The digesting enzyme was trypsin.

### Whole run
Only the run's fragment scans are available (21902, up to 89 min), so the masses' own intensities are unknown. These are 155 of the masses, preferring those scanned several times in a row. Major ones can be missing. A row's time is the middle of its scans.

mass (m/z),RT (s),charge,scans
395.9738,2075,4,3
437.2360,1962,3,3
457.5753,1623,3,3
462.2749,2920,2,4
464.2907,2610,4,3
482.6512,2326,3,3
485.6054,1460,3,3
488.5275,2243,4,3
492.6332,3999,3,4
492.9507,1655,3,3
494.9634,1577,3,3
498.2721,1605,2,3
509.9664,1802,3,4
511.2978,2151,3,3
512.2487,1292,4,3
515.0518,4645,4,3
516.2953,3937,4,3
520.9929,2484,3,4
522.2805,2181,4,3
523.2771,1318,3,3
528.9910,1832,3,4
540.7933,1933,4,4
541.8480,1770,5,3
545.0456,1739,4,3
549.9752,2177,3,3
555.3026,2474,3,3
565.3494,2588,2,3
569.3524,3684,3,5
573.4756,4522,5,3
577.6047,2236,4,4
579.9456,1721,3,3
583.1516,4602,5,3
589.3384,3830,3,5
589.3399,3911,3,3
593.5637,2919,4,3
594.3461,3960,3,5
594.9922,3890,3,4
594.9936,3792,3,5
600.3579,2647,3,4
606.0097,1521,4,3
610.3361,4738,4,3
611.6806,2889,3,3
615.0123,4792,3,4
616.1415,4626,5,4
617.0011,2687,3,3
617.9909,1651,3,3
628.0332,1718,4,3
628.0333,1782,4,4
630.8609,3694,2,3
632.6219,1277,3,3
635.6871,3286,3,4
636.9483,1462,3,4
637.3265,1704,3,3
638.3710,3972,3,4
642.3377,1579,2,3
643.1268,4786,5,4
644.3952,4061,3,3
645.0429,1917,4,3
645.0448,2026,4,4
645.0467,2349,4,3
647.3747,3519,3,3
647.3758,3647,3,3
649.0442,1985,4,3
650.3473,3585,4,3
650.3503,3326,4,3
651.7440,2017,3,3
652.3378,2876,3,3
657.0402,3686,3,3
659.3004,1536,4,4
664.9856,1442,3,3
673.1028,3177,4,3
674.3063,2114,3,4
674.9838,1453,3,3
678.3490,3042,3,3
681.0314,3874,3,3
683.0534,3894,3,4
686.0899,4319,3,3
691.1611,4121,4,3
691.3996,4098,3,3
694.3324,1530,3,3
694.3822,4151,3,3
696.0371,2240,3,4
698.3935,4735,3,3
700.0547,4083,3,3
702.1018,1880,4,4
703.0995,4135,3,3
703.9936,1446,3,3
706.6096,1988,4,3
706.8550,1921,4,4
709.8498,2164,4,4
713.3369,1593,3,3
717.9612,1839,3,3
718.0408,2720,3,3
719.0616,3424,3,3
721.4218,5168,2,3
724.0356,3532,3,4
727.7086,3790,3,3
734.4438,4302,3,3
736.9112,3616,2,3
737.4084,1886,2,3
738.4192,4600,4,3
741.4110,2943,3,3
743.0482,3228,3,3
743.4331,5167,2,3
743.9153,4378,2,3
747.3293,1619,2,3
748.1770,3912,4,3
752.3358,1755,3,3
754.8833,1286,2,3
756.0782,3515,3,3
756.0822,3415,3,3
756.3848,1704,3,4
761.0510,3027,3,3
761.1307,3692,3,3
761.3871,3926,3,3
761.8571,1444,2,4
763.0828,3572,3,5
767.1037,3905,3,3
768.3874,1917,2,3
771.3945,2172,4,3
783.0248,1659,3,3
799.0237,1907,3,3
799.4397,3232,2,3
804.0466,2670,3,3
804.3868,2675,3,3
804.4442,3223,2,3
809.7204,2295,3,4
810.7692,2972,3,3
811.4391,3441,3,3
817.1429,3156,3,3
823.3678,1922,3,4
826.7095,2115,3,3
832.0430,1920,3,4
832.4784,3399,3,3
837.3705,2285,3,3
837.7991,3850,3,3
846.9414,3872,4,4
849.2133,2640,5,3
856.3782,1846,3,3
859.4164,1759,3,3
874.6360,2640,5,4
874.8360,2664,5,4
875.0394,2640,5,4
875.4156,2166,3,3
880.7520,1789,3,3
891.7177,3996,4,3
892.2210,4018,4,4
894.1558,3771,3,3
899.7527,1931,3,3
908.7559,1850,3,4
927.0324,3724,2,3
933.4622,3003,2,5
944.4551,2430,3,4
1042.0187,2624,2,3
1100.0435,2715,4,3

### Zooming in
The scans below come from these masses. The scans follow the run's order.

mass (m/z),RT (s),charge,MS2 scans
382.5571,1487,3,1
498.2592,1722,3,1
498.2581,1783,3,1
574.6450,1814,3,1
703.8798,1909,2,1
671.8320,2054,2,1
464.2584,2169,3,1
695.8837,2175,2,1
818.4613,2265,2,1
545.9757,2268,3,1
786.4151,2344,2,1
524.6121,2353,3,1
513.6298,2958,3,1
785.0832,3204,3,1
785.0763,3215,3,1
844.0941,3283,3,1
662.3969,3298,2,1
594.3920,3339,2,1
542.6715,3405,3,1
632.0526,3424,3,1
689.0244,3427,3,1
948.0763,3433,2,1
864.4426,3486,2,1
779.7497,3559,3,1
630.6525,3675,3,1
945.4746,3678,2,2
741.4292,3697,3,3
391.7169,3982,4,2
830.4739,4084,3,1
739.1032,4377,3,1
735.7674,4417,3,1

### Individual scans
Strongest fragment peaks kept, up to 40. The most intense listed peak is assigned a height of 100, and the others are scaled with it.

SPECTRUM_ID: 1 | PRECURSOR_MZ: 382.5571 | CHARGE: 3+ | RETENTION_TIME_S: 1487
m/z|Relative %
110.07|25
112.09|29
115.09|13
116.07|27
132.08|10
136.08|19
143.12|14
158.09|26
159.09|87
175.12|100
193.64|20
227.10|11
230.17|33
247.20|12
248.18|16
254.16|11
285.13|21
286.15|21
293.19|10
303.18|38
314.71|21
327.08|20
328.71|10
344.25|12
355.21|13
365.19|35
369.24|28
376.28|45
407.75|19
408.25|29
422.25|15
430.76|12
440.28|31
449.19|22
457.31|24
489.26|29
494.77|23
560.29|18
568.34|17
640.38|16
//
Identified fragments: 112.09 imm(R-NH3), 158.09 y1-NH3, 159.09 imm(W), 175.12 y1, 193.64 b1²⁺, 230.17 cleaved tag, 286.15 y2-NH3, 293.19 b3²⁺, 303.18 y2, 328.71 b4²⁺, 440.28 b2-NH3, 457.31 b2, 489.26 y3, 560.29 y4, 568.34 b3-NH3
Potential peptides:
#1 [+229.1629]-RAQAWQR picked at isotope +1 - near certain

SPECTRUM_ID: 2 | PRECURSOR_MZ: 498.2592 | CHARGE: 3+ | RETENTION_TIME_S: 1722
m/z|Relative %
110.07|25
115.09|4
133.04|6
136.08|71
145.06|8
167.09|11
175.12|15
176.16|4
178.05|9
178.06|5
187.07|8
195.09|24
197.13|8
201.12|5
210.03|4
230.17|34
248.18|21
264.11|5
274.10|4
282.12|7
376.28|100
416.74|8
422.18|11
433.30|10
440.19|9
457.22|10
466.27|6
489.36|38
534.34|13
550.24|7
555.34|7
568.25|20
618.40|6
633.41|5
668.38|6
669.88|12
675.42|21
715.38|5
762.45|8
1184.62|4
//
Identified fragments: 110.07 imm(H), 136.08 imm(Y), 145.06 internal-SG, 167.09 a2, 187.07 internal-GE, 195.09 b2, 230.17 cleaved tag, 264.11 b3-H2O, 274.10 internal-SGE, 282.12 b3, 376.28 y1, 422.18 b5-H2O, 440.19 b5, 489.36 y2, 550.24 b6-H2O, 568.25 b6, 618.40 y3, 675.42 y4, 762.45 y5
Potential peptides:
#1 GHSSAQYSGEIK[+229.1629] - near certain

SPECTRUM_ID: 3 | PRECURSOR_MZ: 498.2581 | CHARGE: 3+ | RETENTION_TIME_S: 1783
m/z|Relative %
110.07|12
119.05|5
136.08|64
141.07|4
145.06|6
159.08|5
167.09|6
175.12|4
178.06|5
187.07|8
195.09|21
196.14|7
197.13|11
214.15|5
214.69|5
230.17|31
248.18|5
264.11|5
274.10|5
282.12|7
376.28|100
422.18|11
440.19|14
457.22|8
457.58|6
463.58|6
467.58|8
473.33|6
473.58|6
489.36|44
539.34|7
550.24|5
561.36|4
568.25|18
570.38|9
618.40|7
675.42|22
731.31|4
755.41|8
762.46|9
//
Same precursor as scan 2. Recurring here: that scan's b3, b5, b6, y1, y2, y3, y4 and y5.
Identified fragments: 110.07 imm(H), 136.08 imm(Y), 141.07 internal-SA-H2O, 145.06 internal-SG, 159.08 internal-SA, 167.09 a2, 187.07 internal-GE, 195.09 b2, 230.17 cleaved tag, 264.11 b3-H2O, 274.10 internal-SGE, 282.12 b3, 376.28 y1, 422.18 b5-H2O, 440.19 b5, 489.36 y2, 550.24 b6-H2O, 568.25 b6, 618.40 y3, 675.42 y4, 731.31 b7, 762.46 y5
Potential peptides:
#1 GHSSAQYSGEIK[+229.1629] - near certain

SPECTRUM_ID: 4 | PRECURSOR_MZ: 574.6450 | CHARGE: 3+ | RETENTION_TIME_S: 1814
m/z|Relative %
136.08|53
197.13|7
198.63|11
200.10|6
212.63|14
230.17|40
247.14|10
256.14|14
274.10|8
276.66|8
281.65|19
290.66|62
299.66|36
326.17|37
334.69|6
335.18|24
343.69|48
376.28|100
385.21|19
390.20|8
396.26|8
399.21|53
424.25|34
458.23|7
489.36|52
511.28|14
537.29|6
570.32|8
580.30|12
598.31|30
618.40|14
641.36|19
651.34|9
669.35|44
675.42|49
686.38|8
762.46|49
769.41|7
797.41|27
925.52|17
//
Compared with scan 2, the neutral mass is about 229.16 Da heavier. Recurring here: scan 2's y1, y2, y3, y4 and y5. Shifted by that mass: that scan's b2 to 424.25, b3 to 511.28, b5 to 669.35, b6 to 797.41.
Identified fragments: 136.08 imm(Y), 200.10 internal-AQ, 212.63 b2²⁺, 230.17 cleaved tag, 247.14 b3-H2O²⁺, 256.14 b3²⁺, 274.10 internal-SGE, 290.66 b4-H2O²⁺, 299.66 b4²⁺, 326.17 b5-H2O²⁺, 335.18 b5²⁺, 376.28 y1, 390.20 b6-H2O²⁺, 396.26 a2, 399.21 b6²⁺, 424.25 b2, 489.36 y2, 511.28 b3, 570.32 a4, 580.30 b4-H2O, 598.31 b4, 618.40 y3, 641.36 a5, 651.34 b5-H2O, 669.35 b5, 675.42 y4, 762.46 y5, 769.41 a6, 797.41 b6, 925.52 y6
Potential peptides:
#1 [+229.1629]-GHSSAQYSGEIK[+229.1629] - near certain

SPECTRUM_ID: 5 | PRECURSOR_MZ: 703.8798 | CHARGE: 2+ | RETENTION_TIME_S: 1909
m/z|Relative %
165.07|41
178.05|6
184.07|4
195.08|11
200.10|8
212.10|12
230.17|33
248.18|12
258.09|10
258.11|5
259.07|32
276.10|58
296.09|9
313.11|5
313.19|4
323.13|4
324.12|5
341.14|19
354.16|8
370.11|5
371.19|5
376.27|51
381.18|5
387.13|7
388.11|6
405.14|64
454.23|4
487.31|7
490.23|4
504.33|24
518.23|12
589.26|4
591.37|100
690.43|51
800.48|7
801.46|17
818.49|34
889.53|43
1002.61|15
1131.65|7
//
Identified fragments: 200.10 internal-AQ, 212.10 b2-CH4SO, 230.17 cleaved tag, 258.09 b2-H2O, 258.11 internal-QE, 259.07 b2-NH3, 276.10 b2, 313.19 internal-LAQ, 341.14 b3-CH4SO, 371.19 internal-QEL, 376.27 y1, 387.13 b3-H2O, 388.11 b3-NH3, 405.14 b3, 454.23 b4-CH4SO, 487.31 y2-NH3, 490.23 a4, 504.33 y2, 518.23 b4, 589.26 b5, 591.37 y3, 690.43 y4, 800.48 y5-H2O, 801.46 y5-NH3, 818.49 y5, 889.53 y6, 1002.61 y7, 1131.65 y8
Potential peptides:
#1 M[+15.9949]QELAQVSQK[+229.1629] - near certain

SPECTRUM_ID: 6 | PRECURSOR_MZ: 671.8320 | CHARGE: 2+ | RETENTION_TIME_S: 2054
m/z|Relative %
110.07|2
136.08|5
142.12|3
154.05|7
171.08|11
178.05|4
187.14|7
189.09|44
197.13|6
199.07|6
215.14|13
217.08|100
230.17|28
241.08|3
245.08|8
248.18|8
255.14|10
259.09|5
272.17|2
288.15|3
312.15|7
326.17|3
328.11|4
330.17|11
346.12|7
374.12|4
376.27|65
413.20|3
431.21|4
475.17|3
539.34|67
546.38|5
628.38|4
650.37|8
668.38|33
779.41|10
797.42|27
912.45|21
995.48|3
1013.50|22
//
Identified fragments: 136.08 imm(Y), 187.14 internal-IT-CO, 189.09 a2, 197.13 internal-IT-H2O, 199.07 b2-H2O, 215.14 internal-IT, 217.08 b2, 230.17 cleaved tag, 241.08 internal-EE-H2O, 245.08 internal-DE, 259.09 internal-EE, 312.15 b3-H2O, 328.11 internal-TDE-H2O, 330.17 b3, 346.12 internal-TDE, 374.12 internal-DEE, 376.27 y1, 413.20 b4-H2O, 431.21 b4, 475.17 internal-TDEE, 539.34 y2, 650.37 y3-H2O, 668.38 y3, 779.41 y4-H2O, 797.42 y4, 912.45 y5, 995.48 y6-H2O, 1013.50 y6
Potential peptides:
#1 SEITDEEYK[+229.1629] - near certain

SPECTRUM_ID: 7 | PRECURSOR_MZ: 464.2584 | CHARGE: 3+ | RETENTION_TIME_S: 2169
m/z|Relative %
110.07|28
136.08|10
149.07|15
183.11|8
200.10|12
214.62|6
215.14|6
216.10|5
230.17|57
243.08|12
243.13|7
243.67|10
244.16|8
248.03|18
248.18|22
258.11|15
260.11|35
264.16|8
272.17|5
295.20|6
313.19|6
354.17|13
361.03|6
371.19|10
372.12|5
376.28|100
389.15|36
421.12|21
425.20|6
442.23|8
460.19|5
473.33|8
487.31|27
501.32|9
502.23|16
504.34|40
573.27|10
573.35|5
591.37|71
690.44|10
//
Compared with scan 5, the neutral mass is about 15.99 Da lighter. Shared peaks include that scan's y1, y2, y3 and y4. Moved by the same mass: that scan's b2 to 260.11, b3 to 389.15, b4 to 502.23, b5 to 573.27.
Identified fragments: 200.10 internal-AQ, 215.14 internal-EL-CO, 216.10 internal-SQ, 230.17 cleaved tag, 243.08 b2-NH3, 243.13 internal-EL, 244.16 y2-NH3²⁺, 258.11 internal-QE, 260.11 b2, 313.19 internal-LAQ, 371.19 internal-QEL, 372.12 b3-NH3, 376.28 y1, 389.15 b3, 442.23 internal-QELA, 487.31 y2-NH3, 502.23 b4, 504.34 y2, 573.27 b5, 573.35 y3-H2O, 591.37 y3, 690.44 y4
Potential peptides:
#1 MQELAQVSQK[+229.1629] - near certain

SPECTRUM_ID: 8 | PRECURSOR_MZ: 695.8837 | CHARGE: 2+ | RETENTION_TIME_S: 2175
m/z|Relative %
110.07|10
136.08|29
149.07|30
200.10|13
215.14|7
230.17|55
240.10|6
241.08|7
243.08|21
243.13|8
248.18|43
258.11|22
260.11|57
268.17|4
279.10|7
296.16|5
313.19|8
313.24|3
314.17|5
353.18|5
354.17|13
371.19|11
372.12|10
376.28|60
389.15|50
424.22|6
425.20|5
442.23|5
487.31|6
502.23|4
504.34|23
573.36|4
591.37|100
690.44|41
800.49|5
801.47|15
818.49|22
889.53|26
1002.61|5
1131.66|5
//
The same neutral mass as scan 7, at another charge and at about the same time. Shared peaks include scan 7's b2, b3, b4, y1, y2, y3 and y4.
Identified fragments: 200.10 internal-AQ, 215.14 internal-EL-CO, 230.17 cleaved tag, 240.10 internal-QE-H2O, 243.08 b2-NH3, 243.13 internal-EL, 258.11 internal-QE, 260.11 b2, 296.16 internal-ELA-H2O, 313.19 internal-LAQ, 314.17 internal-ELA, 353.18 internal-QEL-H2O, 371.19 internal-QEL, 372.12 b3-NH3, 376.28 y1, 389.15 b3, 442.23 internal-QELA, 487.31 y2-NH3, 502.23 b4, 504.34 y2, 573.36 y3-H2O, 591.37 y3, 690.44 y4, 800.49 y5-H2O, 801.47 y5-NH3, 818.49 y5, 889.53 y6, 1002.61 y7, 1131.66 y8
Potential peptides:
#1 MQELAQVSQK[+229.1629] - near certain

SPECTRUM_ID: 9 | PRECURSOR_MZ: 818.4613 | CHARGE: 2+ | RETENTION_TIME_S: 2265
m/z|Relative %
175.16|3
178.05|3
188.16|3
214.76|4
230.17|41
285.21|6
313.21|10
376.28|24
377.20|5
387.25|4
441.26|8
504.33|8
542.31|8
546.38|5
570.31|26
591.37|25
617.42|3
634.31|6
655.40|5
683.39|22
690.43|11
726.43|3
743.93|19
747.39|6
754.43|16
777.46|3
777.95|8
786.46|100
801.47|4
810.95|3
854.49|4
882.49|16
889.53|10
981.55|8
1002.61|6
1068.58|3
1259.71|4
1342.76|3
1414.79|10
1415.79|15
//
Compared with scan 5, the neutral mass is about 229.16 Da heavier. Shared peaks include scan 5's y1, y2, y3, y4, y6 and y7. Shifted by that mass: that scan's b3 to 634.31, b4 to 747.39.
Identified fragments: 230.17 cleaved tag, 376.28 y1, 377.20 b1, 441.26 b2-CH4SO, 504.33 y2, 570.31 b3-CH4SO, 591.37 y3, 634.31 b3, 683.39 b4-CH4SO, 690.43 y4, 747.39 b4, 754.43 b5-CH4SO, 786.46 precursor-CH4SO²⁺, 801.47 y5-NH3, 882.49 b6-CH4SO, 889.53 y6, 981.55 b7-CH4SO, 1002.61 y7, 1068.58 b8-CH4SO, 1259.71 y9
Potential peptides:
#1 [+229.1629]-M[+15.9949]QELAQVSQK[+229.1629] - near certain

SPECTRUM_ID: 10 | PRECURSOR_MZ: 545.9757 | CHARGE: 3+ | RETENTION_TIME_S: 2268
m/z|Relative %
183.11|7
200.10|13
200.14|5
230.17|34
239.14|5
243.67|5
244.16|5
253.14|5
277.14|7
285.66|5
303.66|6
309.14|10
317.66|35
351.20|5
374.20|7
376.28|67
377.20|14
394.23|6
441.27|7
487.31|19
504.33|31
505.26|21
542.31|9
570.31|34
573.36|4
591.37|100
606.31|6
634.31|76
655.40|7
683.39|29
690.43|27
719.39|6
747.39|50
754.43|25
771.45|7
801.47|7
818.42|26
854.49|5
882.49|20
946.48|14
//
The same neutral mass as scan 9, at another charge and at about the same time. Recurring here: scan 9's b1, b3, b4, y1, y2, y3 and y4.
Identified fragments: 200.10 internal-AQ, 230.17 cleaved tag, 244.16 y2-NH3²⁺, 376.28 y1, 377.20 b1, 441.27 b2-CH4SO, 487.31 y2-NH3, 504.33 y2, 505.26 b2, 570.31 b3-CH4SO, 573.36 y3-H2O, 591.37 y3, 606.31 a3, 634.31 b3, 683.39 b4-CH4SO, 690.43 y4, 719.39 a4, 747.39 b4, 754.43 b5-CH4SO, 801.47 y5-NH3, 818.42 b5, 882.49 b6-CH4SO, 946.48 b6
Potential peptides:
#1 [+229.1629]-M[+15.9949]QELAQVSQK[+229.1629] - near certain

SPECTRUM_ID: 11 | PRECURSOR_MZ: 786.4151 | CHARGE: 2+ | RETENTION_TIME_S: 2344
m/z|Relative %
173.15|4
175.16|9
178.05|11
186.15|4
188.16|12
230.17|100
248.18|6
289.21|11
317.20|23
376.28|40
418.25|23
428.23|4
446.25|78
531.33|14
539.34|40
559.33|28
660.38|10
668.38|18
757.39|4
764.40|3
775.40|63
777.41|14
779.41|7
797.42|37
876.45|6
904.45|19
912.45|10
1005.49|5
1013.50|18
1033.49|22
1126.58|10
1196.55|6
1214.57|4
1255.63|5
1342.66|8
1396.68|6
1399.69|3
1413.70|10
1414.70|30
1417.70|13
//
Relative to scan 6, this peptide measures about 229.17 Da heavier. The peaks in common include scan 6's y1, y2, y3, y4, y5 and y6. Shifted by that mass: that scan's b2 to 446.25, b3 to 559.33, b4 to 660.38.
Identified fragments: 230.17 cleaved tag, 289.21 a1, 317.20 b1, 376.28 y1, 418.25 a2, 428.23 b2-H2O, 446.25 b2, 531.33 a3, 539.34 y2, 559.33 b3, 660.38 b4, 668.38 y3, 757.39 b5-H2O, 775.40 b5, 777.41 precursor-H2O²⁺, 779.41 y4-H2O, 797.42 y4, 876.45 a6, 904.45 b6, 912.45 y5, 1005.49 a7, 1013.50 y6, 1033.49 b7, 1126.58 y7, 1196.55 b8, 1255.63 y8
Potential peptides:
#1 [+229.1629]-SEITDEEYK[+229.1629] - near certain

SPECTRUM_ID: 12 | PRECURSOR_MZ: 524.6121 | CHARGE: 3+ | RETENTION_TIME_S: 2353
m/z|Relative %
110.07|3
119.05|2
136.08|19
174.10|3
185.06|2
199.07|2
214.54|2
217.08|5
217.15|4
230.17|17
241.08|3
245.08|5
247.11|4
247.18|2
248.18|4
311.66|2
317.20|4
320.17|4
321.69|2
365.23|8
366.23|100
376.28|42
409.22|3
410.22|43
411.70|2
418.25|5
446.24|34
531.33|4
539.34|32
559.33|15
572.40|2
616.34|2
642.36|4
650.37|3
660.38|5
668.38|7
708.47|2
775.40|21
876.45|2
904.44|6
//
Same neutral mass as scan 11, in a different charge state and at about the same time. The peaks in common include that scan's b2, b3, b4, b5, b6, y1, y2 and y3.
Identified fragments: 136.08 imm(Y), 199.07 internal-TD-H2O, 217.08 internal-TD, 230.17 cleaved tag, 245.08 internal-DE, 317.20 b1, 376.28 y1, 418.25 a2, 446.24 b2, 531.33 a3, 539.34 y2, 559.33 b3, 642.36 b4-H2O, 650.37 y3-H2O, 660.38 b4, 668.38 y3, 775.40 b5, 876.45 a6, 904.44 b6
Potential peptides:
#1 [+229.1629]-SEITDEEYK[+229.1629] - near certain

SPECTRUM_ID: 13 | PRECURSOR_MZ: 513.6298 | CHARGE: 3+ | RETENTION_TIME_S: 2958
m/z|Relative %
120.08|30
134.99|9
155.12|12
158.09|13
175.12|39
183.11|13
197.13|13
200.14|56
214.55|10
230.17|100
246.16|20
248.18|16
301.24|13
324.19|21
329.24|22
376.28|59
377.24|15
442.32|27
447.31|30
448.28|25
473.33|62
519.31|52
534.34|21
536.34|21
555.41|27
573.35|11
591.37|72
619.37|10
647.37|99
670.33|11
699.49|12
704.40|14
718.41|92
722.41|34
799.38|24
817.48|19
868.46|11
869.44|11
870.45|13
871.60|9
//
Identified fragments: 120.08 imm(F), 230.17 cleaved tag, 376.28 y1, 377.24 b1, 447.31 y2, 448.28 b2, 519.31 b3, 534.34 y3, 573.35 y4-H2O, 591.37 y4, 619.37 a4, 647.37 b4, 704.40 y5-H2O, 718.41 b5, 722.41 y5, 817.48 b6
Potential peptides:
#1 [+229.1629]-FAAQAVMGSAK[+229.1629] - near certain

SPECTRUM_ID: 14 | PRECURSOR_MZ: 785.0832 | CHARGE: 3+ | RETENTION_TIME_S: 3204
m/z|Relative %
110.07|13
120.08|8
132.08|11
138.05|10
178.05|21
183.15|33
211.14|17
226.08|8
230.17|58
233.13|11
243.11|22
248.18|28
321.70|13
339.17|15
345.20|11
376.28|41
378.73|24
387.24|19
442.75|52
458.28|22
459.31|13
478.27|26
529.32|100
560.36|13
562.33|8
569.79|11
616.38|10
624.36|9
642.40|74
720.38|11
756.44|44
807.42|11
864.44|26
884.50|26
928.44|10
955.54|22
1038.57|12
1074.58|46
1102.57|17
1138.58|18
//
Identified fragments: 183.15 internal-IP-CO, 211.14 internal-IP, 230.17 cleaved tag, 243.11 internal-NQ, 345.20 b1, 376.28 y1, 458.28 b2, 459.31 y2-CH4SO, 529.32 b3, 560.36 y3-CH4SO, 569.79 y8²⁺, 624.36 y3, 642.40 b4, 720.38 y4-CH4SO, 756.44 b5, 807.42 y5-CH4SO, 864.44 y6-CH4SO, 884.50 b6, 928.44 y6, 955.54 b7, 1038.57 b8-CH4SO, 1074.58 a8, 1102.57 b8, 1138.58 y8
Potential peptides:
#1 [+229.1629]-DLALNQAM[+15.9949]IPLGSC[+57.0215]TM[+15.9949]K[+229.1629] - near certain

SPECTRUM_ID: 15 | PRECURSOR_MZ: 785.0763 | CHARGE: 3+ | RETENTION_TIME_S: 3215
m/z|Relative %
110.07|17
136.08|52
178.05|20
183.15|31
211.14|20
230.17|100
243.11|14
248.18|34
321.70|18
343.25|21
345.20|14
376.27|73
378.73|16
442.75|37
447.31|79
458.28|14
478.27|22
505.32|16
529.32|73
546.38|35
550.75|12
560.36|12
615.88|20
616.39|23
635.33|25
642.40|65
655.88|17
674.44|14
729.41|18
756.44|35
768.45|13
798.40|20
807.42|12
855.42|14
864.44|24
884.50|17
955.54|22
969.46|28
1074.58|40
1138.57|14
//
Same precursor as scan 14 and at about the same time. Recurring here: scan 14's b2, b3, b4, b5, b6, b7, y1 and y8.
Identified fragments: 230.17 cleaved tag, 345.20 b1, 376.27 y1, 458.28 b2, 529.32 b3, 560.36 y3-CH4SO, 642.40 b4, 756.44 b5, 807.42 y5-CH4SO, 864.44 y6-CH4SO, 884.50 b6, 955.54 b7, 1074.58 y8-CH4SO, 1138.57 y8
Potential peptides:
#1 [+229.1629]-DLALNQAM[+15.9949]IPLGSC[+57.0215]TM[+15.9949]K[+229.1629] - very likely

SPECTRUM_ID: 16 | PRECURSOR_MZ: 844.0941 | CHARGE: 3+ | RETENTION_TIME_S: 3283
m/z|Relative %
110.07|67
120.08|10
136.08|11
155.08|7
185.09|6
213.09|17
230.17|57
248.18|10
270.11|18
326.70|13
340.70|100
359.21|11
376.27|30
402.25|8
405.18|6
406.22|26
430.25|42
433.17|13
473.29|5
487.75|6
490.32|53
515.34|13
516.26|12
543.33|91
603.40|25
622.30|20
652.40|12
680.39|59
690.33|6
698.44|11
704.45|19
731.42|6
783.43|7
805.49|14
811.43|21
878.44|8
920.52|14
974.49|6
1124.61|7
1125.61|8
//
Identified fragments: 110.07 imm(H), 120.08 imm(F), 136.08 imm(Y), 155.08 internal-GP, 185.09 internal-PD-CO, 213.09 internal-PD, 230.17 cleaved tag, 270.11 internal-GPD, 340.70 b4²⁺, 359.21 b1, 376.27 y1, 402.25 a2, 406.22 b5²⁺, 430.25 b2, 433.17 internal-YGPD, 473.29 y2-NH3, 487.75 b6²⁺, 490.32 y2, 515.34 a3, 516.26 b7²⁺, 543.33 b3, 603.40 y3, 622.30 b9²⁺, 652.40 a4, 680.39 b4, 704.45 y4, 783.43 a5, 805.49 y5, 811.43 b5, 920.52 y6, 974.49 b6, 1124.61 y8, 1125.61 y8+i
Potential peptides:
#1 [+229.1629]-EAIHMYGPDYGFDTTINK[+229.1629] - near certain

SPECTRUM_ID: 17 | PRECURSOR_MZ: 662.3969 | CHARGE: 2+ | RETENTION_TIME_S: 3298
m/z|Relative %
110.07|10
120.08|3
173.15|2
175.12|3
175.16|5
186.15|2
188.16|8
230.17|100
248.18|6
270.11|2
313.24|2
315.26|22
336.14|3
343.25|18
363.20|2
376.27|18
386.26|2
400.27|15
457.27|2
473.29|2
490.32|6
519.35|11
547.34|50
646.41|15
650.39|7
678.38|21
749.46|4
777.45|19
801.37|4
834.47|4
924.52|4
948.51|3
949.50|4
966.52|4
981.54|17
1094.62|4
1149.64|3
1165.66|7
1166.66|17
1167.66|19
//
Identified fragments: 120.08 imm(F), 230.17 cleaved tag, 315.26 a1, 336.14 internal-GFM, 343.25 b1, 376.27 y1, 400.27 b2, 473.29 y2-NH3, 490.32 y2, 519.35 a3, 547.34 b3, 646.41 y4, 650.39 a4, 678.38 b4, 749.46 a5, 777.45 b5, 834.47 b6, 924.52 y6, 948.51 b7, 981.54 y7
Potential peptides:
#1 [+229.1629]-IGFMVGNK[+229.1629] - near certain

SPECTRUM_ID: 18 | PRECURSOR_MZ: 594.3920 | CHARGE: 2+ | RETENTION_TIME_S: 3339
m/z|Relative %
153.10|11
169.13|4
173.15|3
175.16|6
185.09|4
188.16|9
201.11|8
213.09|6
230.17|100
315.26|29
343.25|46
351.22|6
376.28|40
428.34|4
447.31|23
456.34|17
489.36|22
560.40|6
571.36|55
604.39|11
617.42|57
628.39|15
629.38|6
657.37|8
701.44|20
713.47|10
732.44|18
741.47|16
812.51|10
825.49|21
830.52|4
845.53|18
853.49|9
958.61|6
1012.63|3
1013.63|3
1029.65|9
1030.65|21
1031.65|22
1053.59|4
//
Identified fragments: 230.17 cleaved tag, 315.26 a1, 343.25 b1, 376.28 y1, 428.34 a2, 447.31 y2, 456.34 b2, 560.40 y3, 571.36 b3, 617.42 y4, 628.39 b4, 713.47 a5, 732.44 y5, 741.47 b5, 812.51 b6, 845.53 y6
Potential peptides:
#1 [+229.1629]-LLDGLAK[+229.1629] - near certain

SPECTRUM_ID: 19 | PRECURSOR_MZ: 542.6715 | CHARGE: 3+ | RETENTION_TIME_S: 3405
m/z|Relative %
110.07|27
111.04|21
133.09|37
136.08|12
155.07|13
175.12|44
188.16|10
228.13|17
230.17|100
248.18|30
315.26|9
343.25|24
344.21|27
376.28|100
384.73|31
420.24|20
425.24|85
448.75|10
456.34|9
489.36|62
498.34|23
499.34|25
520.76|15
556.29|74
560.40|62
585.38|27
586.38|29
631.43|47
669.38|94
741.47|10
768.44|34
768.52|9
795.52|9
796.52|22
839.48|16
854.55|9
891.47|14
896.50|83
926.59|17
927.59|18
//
Identified fragments: 228.13 internal-VAG, 230.17 cleaved tag, 344.21 b1, 376.28 y1, 425.24 internal-PDIV, 489.36 y2, 556.29 b3, 560.40 y3, 631.43 y4, 669.38 b4, 768.44 b5, 839.48 b6, 896.50 b7
Potential peptides:
#1 [+229.1629]-NPDIVAGVAALK[+229.1629] - near certain

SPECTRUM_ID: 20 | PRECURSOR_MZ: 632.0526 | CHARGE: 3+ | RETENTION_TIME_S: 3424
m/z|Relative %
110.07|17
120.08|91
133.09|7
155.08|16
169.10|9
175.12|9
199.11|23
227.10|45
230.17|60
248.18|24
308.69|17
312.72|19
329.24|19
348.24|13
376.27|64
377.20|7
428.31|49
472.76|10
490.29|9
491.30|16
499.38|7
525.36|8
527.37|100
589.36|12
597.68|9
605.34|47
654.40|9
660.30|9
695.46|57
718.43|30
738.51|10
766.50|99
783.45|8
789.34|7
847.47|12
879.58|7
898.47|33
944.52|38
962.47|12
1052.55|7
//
Identified fragments: 169.10 internal-PA, 199.11 internal-PE-CO, 227.10 internal-PE, 230.17 cleaved tag, 329.24 b1, 376.27 y1, 428.31 b2, 472.76 y6²⁺, 491.30 y2, 499.38 a3, 527.37 b3, 605.34 y3, 695.46 b5, 718.43 y4, 738.51 a6, 766.50 b6, 847.47 y5, 879.58 b7, 944.52 y6
Potential peptides:
#1 [+229.1629]-VVVPAAIAPEINDK[+229.1629] - near certain

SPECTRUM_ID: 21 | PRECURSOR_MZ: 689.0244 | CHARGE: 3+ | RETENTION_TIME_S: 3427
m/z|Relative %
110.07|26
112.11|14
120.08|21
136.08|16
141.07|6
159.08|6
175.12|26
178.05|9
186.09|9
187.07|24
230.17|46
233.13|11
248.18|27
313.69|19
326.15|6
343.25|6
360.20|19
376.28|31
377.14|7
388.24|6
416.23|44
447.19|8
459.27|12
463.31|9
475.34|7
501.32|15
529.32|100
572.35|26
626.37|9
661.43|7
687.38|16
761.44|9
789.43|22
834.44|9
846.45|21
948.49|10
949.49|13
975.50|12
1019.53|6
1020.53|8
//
Identified fragments: 120.08 imm(F), 136.08 imm(Y), 159.08 internal-GE-CO, 175.12 y1, 186.09 internal-AN, 187.07 internal-GE, 230.17 cleaved tag, 360.20 y3, 377.14 internal-NFD, 388.24 a2, 416.23 b2, 447.19 internal-PYGE, 459.27 y4, 501.32 a3, 529.32 b3, 572.35 y5, 626.37 b4, 687.38 y6, 761.44 a5, 789.43 b5, 834.44 y7, 846.45 b6, 948.49 y8, 975.50 b7, 1019.53 y9
Potential peptides:
#1 [+229.1629]-GELPYGEAANFDLVGQR - near certain

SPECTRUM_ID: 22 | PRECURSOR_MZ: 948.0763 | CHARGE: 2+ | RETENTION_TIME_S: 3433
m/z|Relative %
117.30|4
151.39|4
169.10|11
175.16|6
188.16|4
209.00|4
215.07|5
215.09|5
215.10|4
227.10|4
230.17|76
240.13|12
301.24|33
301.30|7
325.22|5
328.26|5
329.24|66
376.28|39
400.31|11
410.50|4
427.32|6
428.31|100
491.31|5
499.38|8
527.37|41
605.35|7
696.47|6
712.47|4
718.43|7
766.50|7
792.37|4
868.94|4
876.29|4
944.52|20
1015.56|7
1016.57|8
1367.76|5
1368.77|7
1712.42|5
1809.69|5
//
Identified fragments: 169.10 internal-PA, 227.10 internal-PE, 230.17 cleaved tag, 240.13 internal-PAA, 301.24 a1, 329.24 b1, 376.28 y1, 400.31 a2, 428.31 b2, 491.31 y2, 499.38 a3, 527.37 b3, 605.35 y3, 718.43 y4, 766.50 b6, 944.52 y6, 1015.56 y7, 1016.57 y7+i, 1367.76 y11, 1368.77 y11+i
Potential peptides:
#1 [+229.1629]-VVVPAAIAPEINDK[+229.1629] picked at isotope +1 - near certain

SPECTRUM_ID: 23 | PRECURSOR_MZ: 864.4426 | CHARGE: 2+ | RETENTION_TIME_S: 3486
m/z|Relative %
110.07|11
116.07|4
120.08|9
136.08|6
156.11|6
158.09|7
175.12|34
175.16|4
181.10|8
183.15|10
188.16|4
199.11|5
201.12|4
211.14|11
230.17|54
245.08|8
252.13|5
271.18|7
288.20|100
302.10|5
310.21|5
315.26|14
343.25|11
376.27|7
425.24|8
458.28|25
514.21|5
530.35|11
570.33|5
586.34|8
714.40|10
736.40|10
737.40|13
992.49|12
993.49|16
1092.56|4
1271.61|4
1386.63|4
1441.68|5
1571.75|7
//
Identified fragments: 120.08 imm(F), 136.08 imm(Y), 158.09 y1-NH3, 175.12 y1, 230.17 cleaved tag, 271.18 y2-NH3, 288.20 y2, 315.26 a1, 343.25 b1, 458.28 b2, 586.34 b3, 714.40 b4, 736.40 y6, 992.49 b6
Potential peptides:
#1 [+229.1629]-IDQQYDVFSDIR - near certain

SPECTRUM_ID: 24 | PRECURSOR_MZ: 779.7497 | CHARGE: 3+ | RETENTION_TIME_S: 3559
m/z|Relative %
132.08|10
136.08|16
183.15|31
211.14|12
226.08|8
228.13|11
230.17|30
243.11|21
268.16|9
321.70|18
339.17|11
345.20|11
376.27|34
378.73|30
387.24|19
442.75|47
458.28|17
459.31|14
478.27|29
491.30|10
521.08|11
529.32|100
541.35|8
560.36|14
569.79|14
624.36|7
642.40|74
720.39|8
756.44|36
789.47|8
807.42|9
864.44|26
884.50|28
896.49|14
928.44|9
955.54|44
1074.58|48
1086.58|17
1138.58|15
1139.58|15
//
Relative to scan 15, the neutral mass is about 15.98 Da lighter. Recurring here: scan 15's b2, b3, b4, b5, b6, b7, y1 and y8.
Identified fragments: 183.15 internal-IP-CO, 211.14 internal-IP, 228.13 internal-LN, 230.17 cleaved tag, 243.11 internal-NQ, 268.16 internal-PLG, 345.20 b1, 376.27 y1, 458.28 b2, 459.31 y2-CH4SO, 529.32 b3, 560.36 y3-CH4SO, 569.79 y8²⁺, 624.36 y3, 642.40 b4, 720.39 y4-CH4SO, 756.44 b5, 807.42 y5-CH4SO, 864.44 y6-CH4SO, 884.50 b6, 928.44 y6, 955.54 b7, 1074.58 y8-CH4SO, 1086.58 b8, 1138.58 y8, 1139.58 y8+i
Potential peptides:
#1 [+229.1629]-DLALNQAMIPLGSC[+57.0215]TM[+15.9949]K[+229.1629] - near certain

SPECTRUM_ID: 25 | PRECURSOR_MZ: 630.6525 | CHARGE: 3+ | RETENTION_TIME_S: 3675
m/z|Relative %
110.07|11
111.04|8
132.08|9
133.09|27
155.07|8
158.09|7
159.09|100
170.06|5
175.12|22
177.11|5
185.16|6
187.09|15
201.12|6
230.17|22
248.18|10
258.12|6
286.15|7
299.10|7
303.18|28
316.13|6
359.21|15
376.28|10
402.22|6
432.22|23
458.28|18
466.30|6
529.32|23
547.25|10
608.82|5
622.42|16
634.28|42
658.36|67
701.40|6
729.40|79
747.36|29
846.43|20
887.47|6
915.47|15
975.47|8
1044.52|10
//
Identified fragments: 158.09 y1-NH3, 159.09 imm(W), 175.12 y1, 201.12 internal-LS, 230.17 cleaved tag, 258.12 internal-AW, 286.15 y2-NH3, 303.18 y2, 316.13 internal-WE, 359.21 b1, 432.22 y3, 458.28 b2, 529.32 b3, 547.25 y4, 634.28 y5, 658.36 b4, 701.40 a5, 729.40 b5, 747.36 y6, 846.43 y7, 915.47 b6, 975.47 y8, 1044.52 b7
Potential peptides:
#1 [+229.1629]-EVAEAWEVLSDEQR - near certain

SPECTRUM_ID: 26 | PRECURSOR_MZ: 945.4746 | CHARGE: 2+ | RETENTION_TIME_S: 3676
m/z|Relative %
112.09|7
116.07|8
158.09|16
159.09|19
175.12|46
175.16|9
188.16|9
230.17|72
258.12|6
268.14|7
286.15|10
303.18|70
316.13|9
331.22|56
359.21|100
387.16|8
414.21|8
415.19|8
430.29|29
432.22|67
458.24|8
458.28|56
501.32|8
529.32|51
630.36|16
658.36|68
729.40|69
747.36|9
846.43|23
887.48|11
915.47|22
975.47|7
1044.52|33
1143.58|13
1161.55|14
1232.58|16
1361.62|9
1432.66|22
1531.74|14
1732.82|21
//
The same neutral mass as scan 25, in a different charge state and at about the same time. The peaks in common include that scan's b6, b7, y1, y2, y3, y6, y7 and y8.
Identified fragments: 112.09 imm(R-NH3), 158.09 y1-NH3, 159.09 imm(W), 175.12 y1, 230.17 cleaved tag, 258.12 internal-AW, 286.15 y2-NH3, 303.18 y2, 316.13 internal-WE, 331.22 a1, 359.21 b1, 387.16 internal-EAW, 414.21 y3-H2O, 415.19 y3-NH3, 430.29 a2, 432.22 y3, 458.28 b2, 501.32 a3, 529.32 b3, 630.36 a4, 658.36 b4, 729.40 b5, 747.36 y6, 846.43 y7, 887.48 a6, 915.47 b6, 975.47 y8, 1044.52 b7, 1143.58 b8, 1161.55 y9, 1232.58 y10, 1361.62 y11, 1432.66 y12, 1531.74 y13
Potential peptides:
#1 [+229.1629]-EVAEAWEVLSDEQR - near certain

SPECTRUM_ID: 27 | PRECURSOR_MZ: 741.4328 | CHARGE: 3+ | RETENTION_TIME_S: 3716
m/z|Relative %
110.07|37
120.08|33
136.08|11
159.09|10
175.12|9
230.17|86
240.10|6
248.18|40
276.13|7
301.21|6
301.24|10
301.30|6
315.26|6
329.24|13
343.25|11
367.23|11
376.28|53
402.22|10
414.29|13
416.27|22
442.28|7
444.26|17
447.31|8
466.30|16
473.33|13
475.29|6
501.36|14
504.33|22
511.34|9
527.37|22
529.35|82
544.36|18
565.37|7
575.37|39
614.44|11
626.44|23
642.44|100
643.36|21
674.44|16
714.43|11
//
Identified fragments: 120.08 imm(F), 230.17 cleaved tag, 315.26 a1, 343.25 b1, 376.28 y1, 414.29 b2, 504.33 y2, 527.37 b3, 575.37 y3, 626.44 b4, 674.44 y4
Potential peptides:
#1 [+229.1629]-IAIVNM[+15.9949]GSLFQQVAQK[+229.1629] picked at isotope +1 - near certain

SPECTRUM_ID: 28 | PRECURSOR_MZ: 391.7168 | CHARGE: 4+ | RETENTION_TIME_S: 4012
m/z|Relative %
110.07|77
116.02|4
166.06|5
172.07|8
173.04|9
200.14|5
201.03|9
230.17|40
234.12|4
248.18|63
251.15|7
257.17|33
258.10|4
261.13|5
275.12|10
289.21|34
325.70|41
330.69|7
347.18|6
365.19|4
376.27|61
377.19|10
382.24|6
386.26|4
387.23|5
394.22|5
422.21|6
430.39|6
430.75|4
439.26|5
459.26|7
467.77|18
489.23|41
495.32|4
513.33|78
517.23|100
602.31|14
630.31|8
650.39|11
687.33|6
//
Identified fragments: no ion series assigned
Potential peptides: unknown

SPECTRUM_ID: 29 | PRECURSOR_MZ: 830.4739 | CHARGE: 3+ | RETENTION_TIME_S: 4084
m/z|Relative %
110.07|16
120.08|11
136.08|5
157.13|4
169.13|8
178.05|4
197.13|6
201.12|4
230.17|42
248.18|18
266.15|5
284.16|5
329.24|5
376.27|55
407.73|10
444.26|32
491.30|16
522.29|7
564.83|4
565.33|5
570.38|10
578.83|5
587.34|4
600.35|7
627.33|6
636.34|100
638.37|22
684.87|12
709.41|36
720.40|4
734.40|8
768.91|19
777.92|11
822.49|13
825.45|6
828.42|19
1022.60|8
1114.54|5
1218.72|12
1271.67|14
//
Identified fragments: 120.08 imm(F), 169.13 internal-PV-CO, 197.13 internal-PV, 201.12 internal-SL, 230.17 cleaved tag, 266.15 internal-PVS-H2O, 284.16 internal-PVS, 329.24 b1, 376.27 y1, 407.73 b5²⁺, 444.26 b2, 491.30 y2, 522.29 b8²⁺, 578.83 b9²⁺, 627.33 b10-H2O²⁺, 636.34 b10²⁺, 638.37 y3, 684.87 b11²⁺, 709.41 y4, 734.40 b12²⁺, 768.91 b13-H2O²⁺, 777.92 b13²⁺, 822.49 y5, 825.45 b14-H2O²⁺, 1022.60 y7, 1218.72 y9, 1271.67 b10
Potential peptides:
#1 [+229.1629]-VDVRDATGIDPVSLIAFDK[+229.1629] - near certain

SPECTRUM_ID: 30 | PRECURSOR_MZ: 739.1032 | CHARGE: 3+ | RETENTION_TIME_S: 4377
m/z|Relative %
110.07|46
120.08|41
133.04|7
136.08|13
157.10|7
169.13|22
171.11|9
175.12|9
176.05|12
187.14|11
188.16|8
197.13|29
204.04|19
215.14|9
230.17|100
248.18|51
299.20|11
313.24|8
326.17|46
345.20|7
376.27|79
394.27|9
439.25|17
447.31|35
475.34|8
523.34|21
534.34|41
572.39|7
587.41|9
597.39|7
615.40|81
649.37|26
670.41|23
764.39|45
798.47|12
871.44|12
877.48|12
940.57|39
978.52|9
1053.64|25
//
Identified fragments: no ion series assigned
Potential peptides: unidentified

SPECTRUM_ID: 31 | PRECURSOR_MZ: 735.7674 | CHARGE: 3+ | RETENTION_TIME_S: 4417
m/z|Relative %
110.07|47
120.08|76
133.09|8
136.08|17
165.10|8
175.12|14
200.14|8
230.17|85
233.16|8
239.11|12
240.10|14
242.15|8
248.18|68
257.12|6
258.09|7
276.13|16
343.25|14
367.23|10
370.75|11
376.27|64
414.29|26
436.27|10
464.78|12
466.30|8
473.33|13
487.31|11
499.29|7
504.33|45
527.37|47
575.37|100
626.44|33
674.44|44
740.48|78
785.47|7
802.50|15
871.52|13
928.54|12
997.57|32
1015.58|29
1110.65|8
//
Identified fragments: 120.08 imm(F), 230.17 cleaved tag, 257.12 internal-QQ, 276.13 internal-FQ, 343.25 b1, 376.27 y1, 414.29 b2, 487.31 y2-NH3, 504.33 y2, 527.37 b3, 575.37 y3, 626.44 b4, 674.44 y4, 740.48 b5, 785.47 y5-NH3, 802.50 y5, 871.52 b6, 928.54 b7, 997.57 b8-H2O, 1015.58 b8, 1110.65 b9-H2O
Potential peptides:
#1 [+229.1629]-IAIVNMGSLFQQVAQK[+229.1629] - near certain

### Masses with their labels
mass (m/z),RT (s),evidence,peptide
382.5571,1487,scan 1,[+229.1629]-RAQAWQR picked at isotope +1
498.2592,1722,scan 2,GHSSAQYSGEIK[+229.1629]
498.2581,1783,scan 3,GHSSAQYSGEIK[+229.1629]
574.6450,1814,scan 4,[+229.1629]-GHSSAQYSGEIK[+229.1629]
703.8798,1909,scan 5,M[+15.9949]QELAQVSQK[+229.1629]
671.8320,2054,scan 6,SEITDEEYK[+229.1629]
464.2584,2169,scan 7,MQELAQVSQK[+229.1629]
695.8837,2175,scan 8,MQELAQVSQK[+229.1629]
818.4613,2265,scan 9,[+229.1629]-M[+15.9949]QELAQVSQK[+229.1629]
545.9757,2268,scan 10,[+229.1629]-M[+15.9949]QELAQVSQK[+229.1629]
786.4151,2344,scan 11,[+229.1629]-SEITDEEYK[+229.1629]
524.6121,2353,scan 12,[+229.1629]-SEITDEEYK[+229.1629]
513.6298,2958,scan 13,[+229.1629]-FAAQAVMGSAK[+229.1629]
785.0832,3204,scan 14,[+229.1629]-DLALNQAM[+15.9949]IPLGSC[+57.0215]TM[+15.9949]K[+229.1629]
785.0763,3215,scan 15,[+229.1629]-DLALNQAM[+15.9949]IPLGSC[+57.0215]TM[+15.9949]K[+229.1629]
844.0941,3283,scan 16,[+229.1629]-EAIHMYGPDYGFDTTINK[+229.1629]
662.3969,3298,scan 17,[+229.1629]-IGFMVGNK[+229.1629]
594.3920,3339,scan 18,[+229.1629]-LLDGLAK[+229.1629]
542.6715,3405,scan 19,[+229.1629]-NPDIVAGVAALK[+229.1629]
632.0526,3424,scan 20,[+229.1629]-VVVPAAIAPEINDK[+229.1629]
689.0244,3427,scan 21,[+229.1629]-GELPYGEAANFDLVGQR
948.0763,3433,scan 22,[+229.1629]-VVVPAAIAPEINDK[+229.1629] picked at isotope +1
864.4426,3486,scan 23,[+229.1629]-IDQQYDVFSDIR
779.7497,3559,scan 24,[+229.1629]-DLALNQAMIPLGSC[+57.0215]TM[+15.9949]K[+229.1629]
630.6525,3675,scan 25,[+229.1629]-EVAEAWEVLSDEQR
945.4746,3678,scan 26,[+229.1629]-EVAEAWEVLSDEQR
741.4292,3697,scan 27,[+229.1629]-IAIVNM[+15.9949]GSLFQQVAQK[+229.1629] picked at isotope +1
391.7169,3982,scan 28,not assigned
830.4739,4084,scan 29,[+229.1629]-VDVRDATGIDPVSLIAFDK[+229.1629]
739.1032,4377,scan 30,not assigned
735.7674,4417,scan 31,[+229.1629]-IAIVNMGSLFQQVAQK[+229.1629]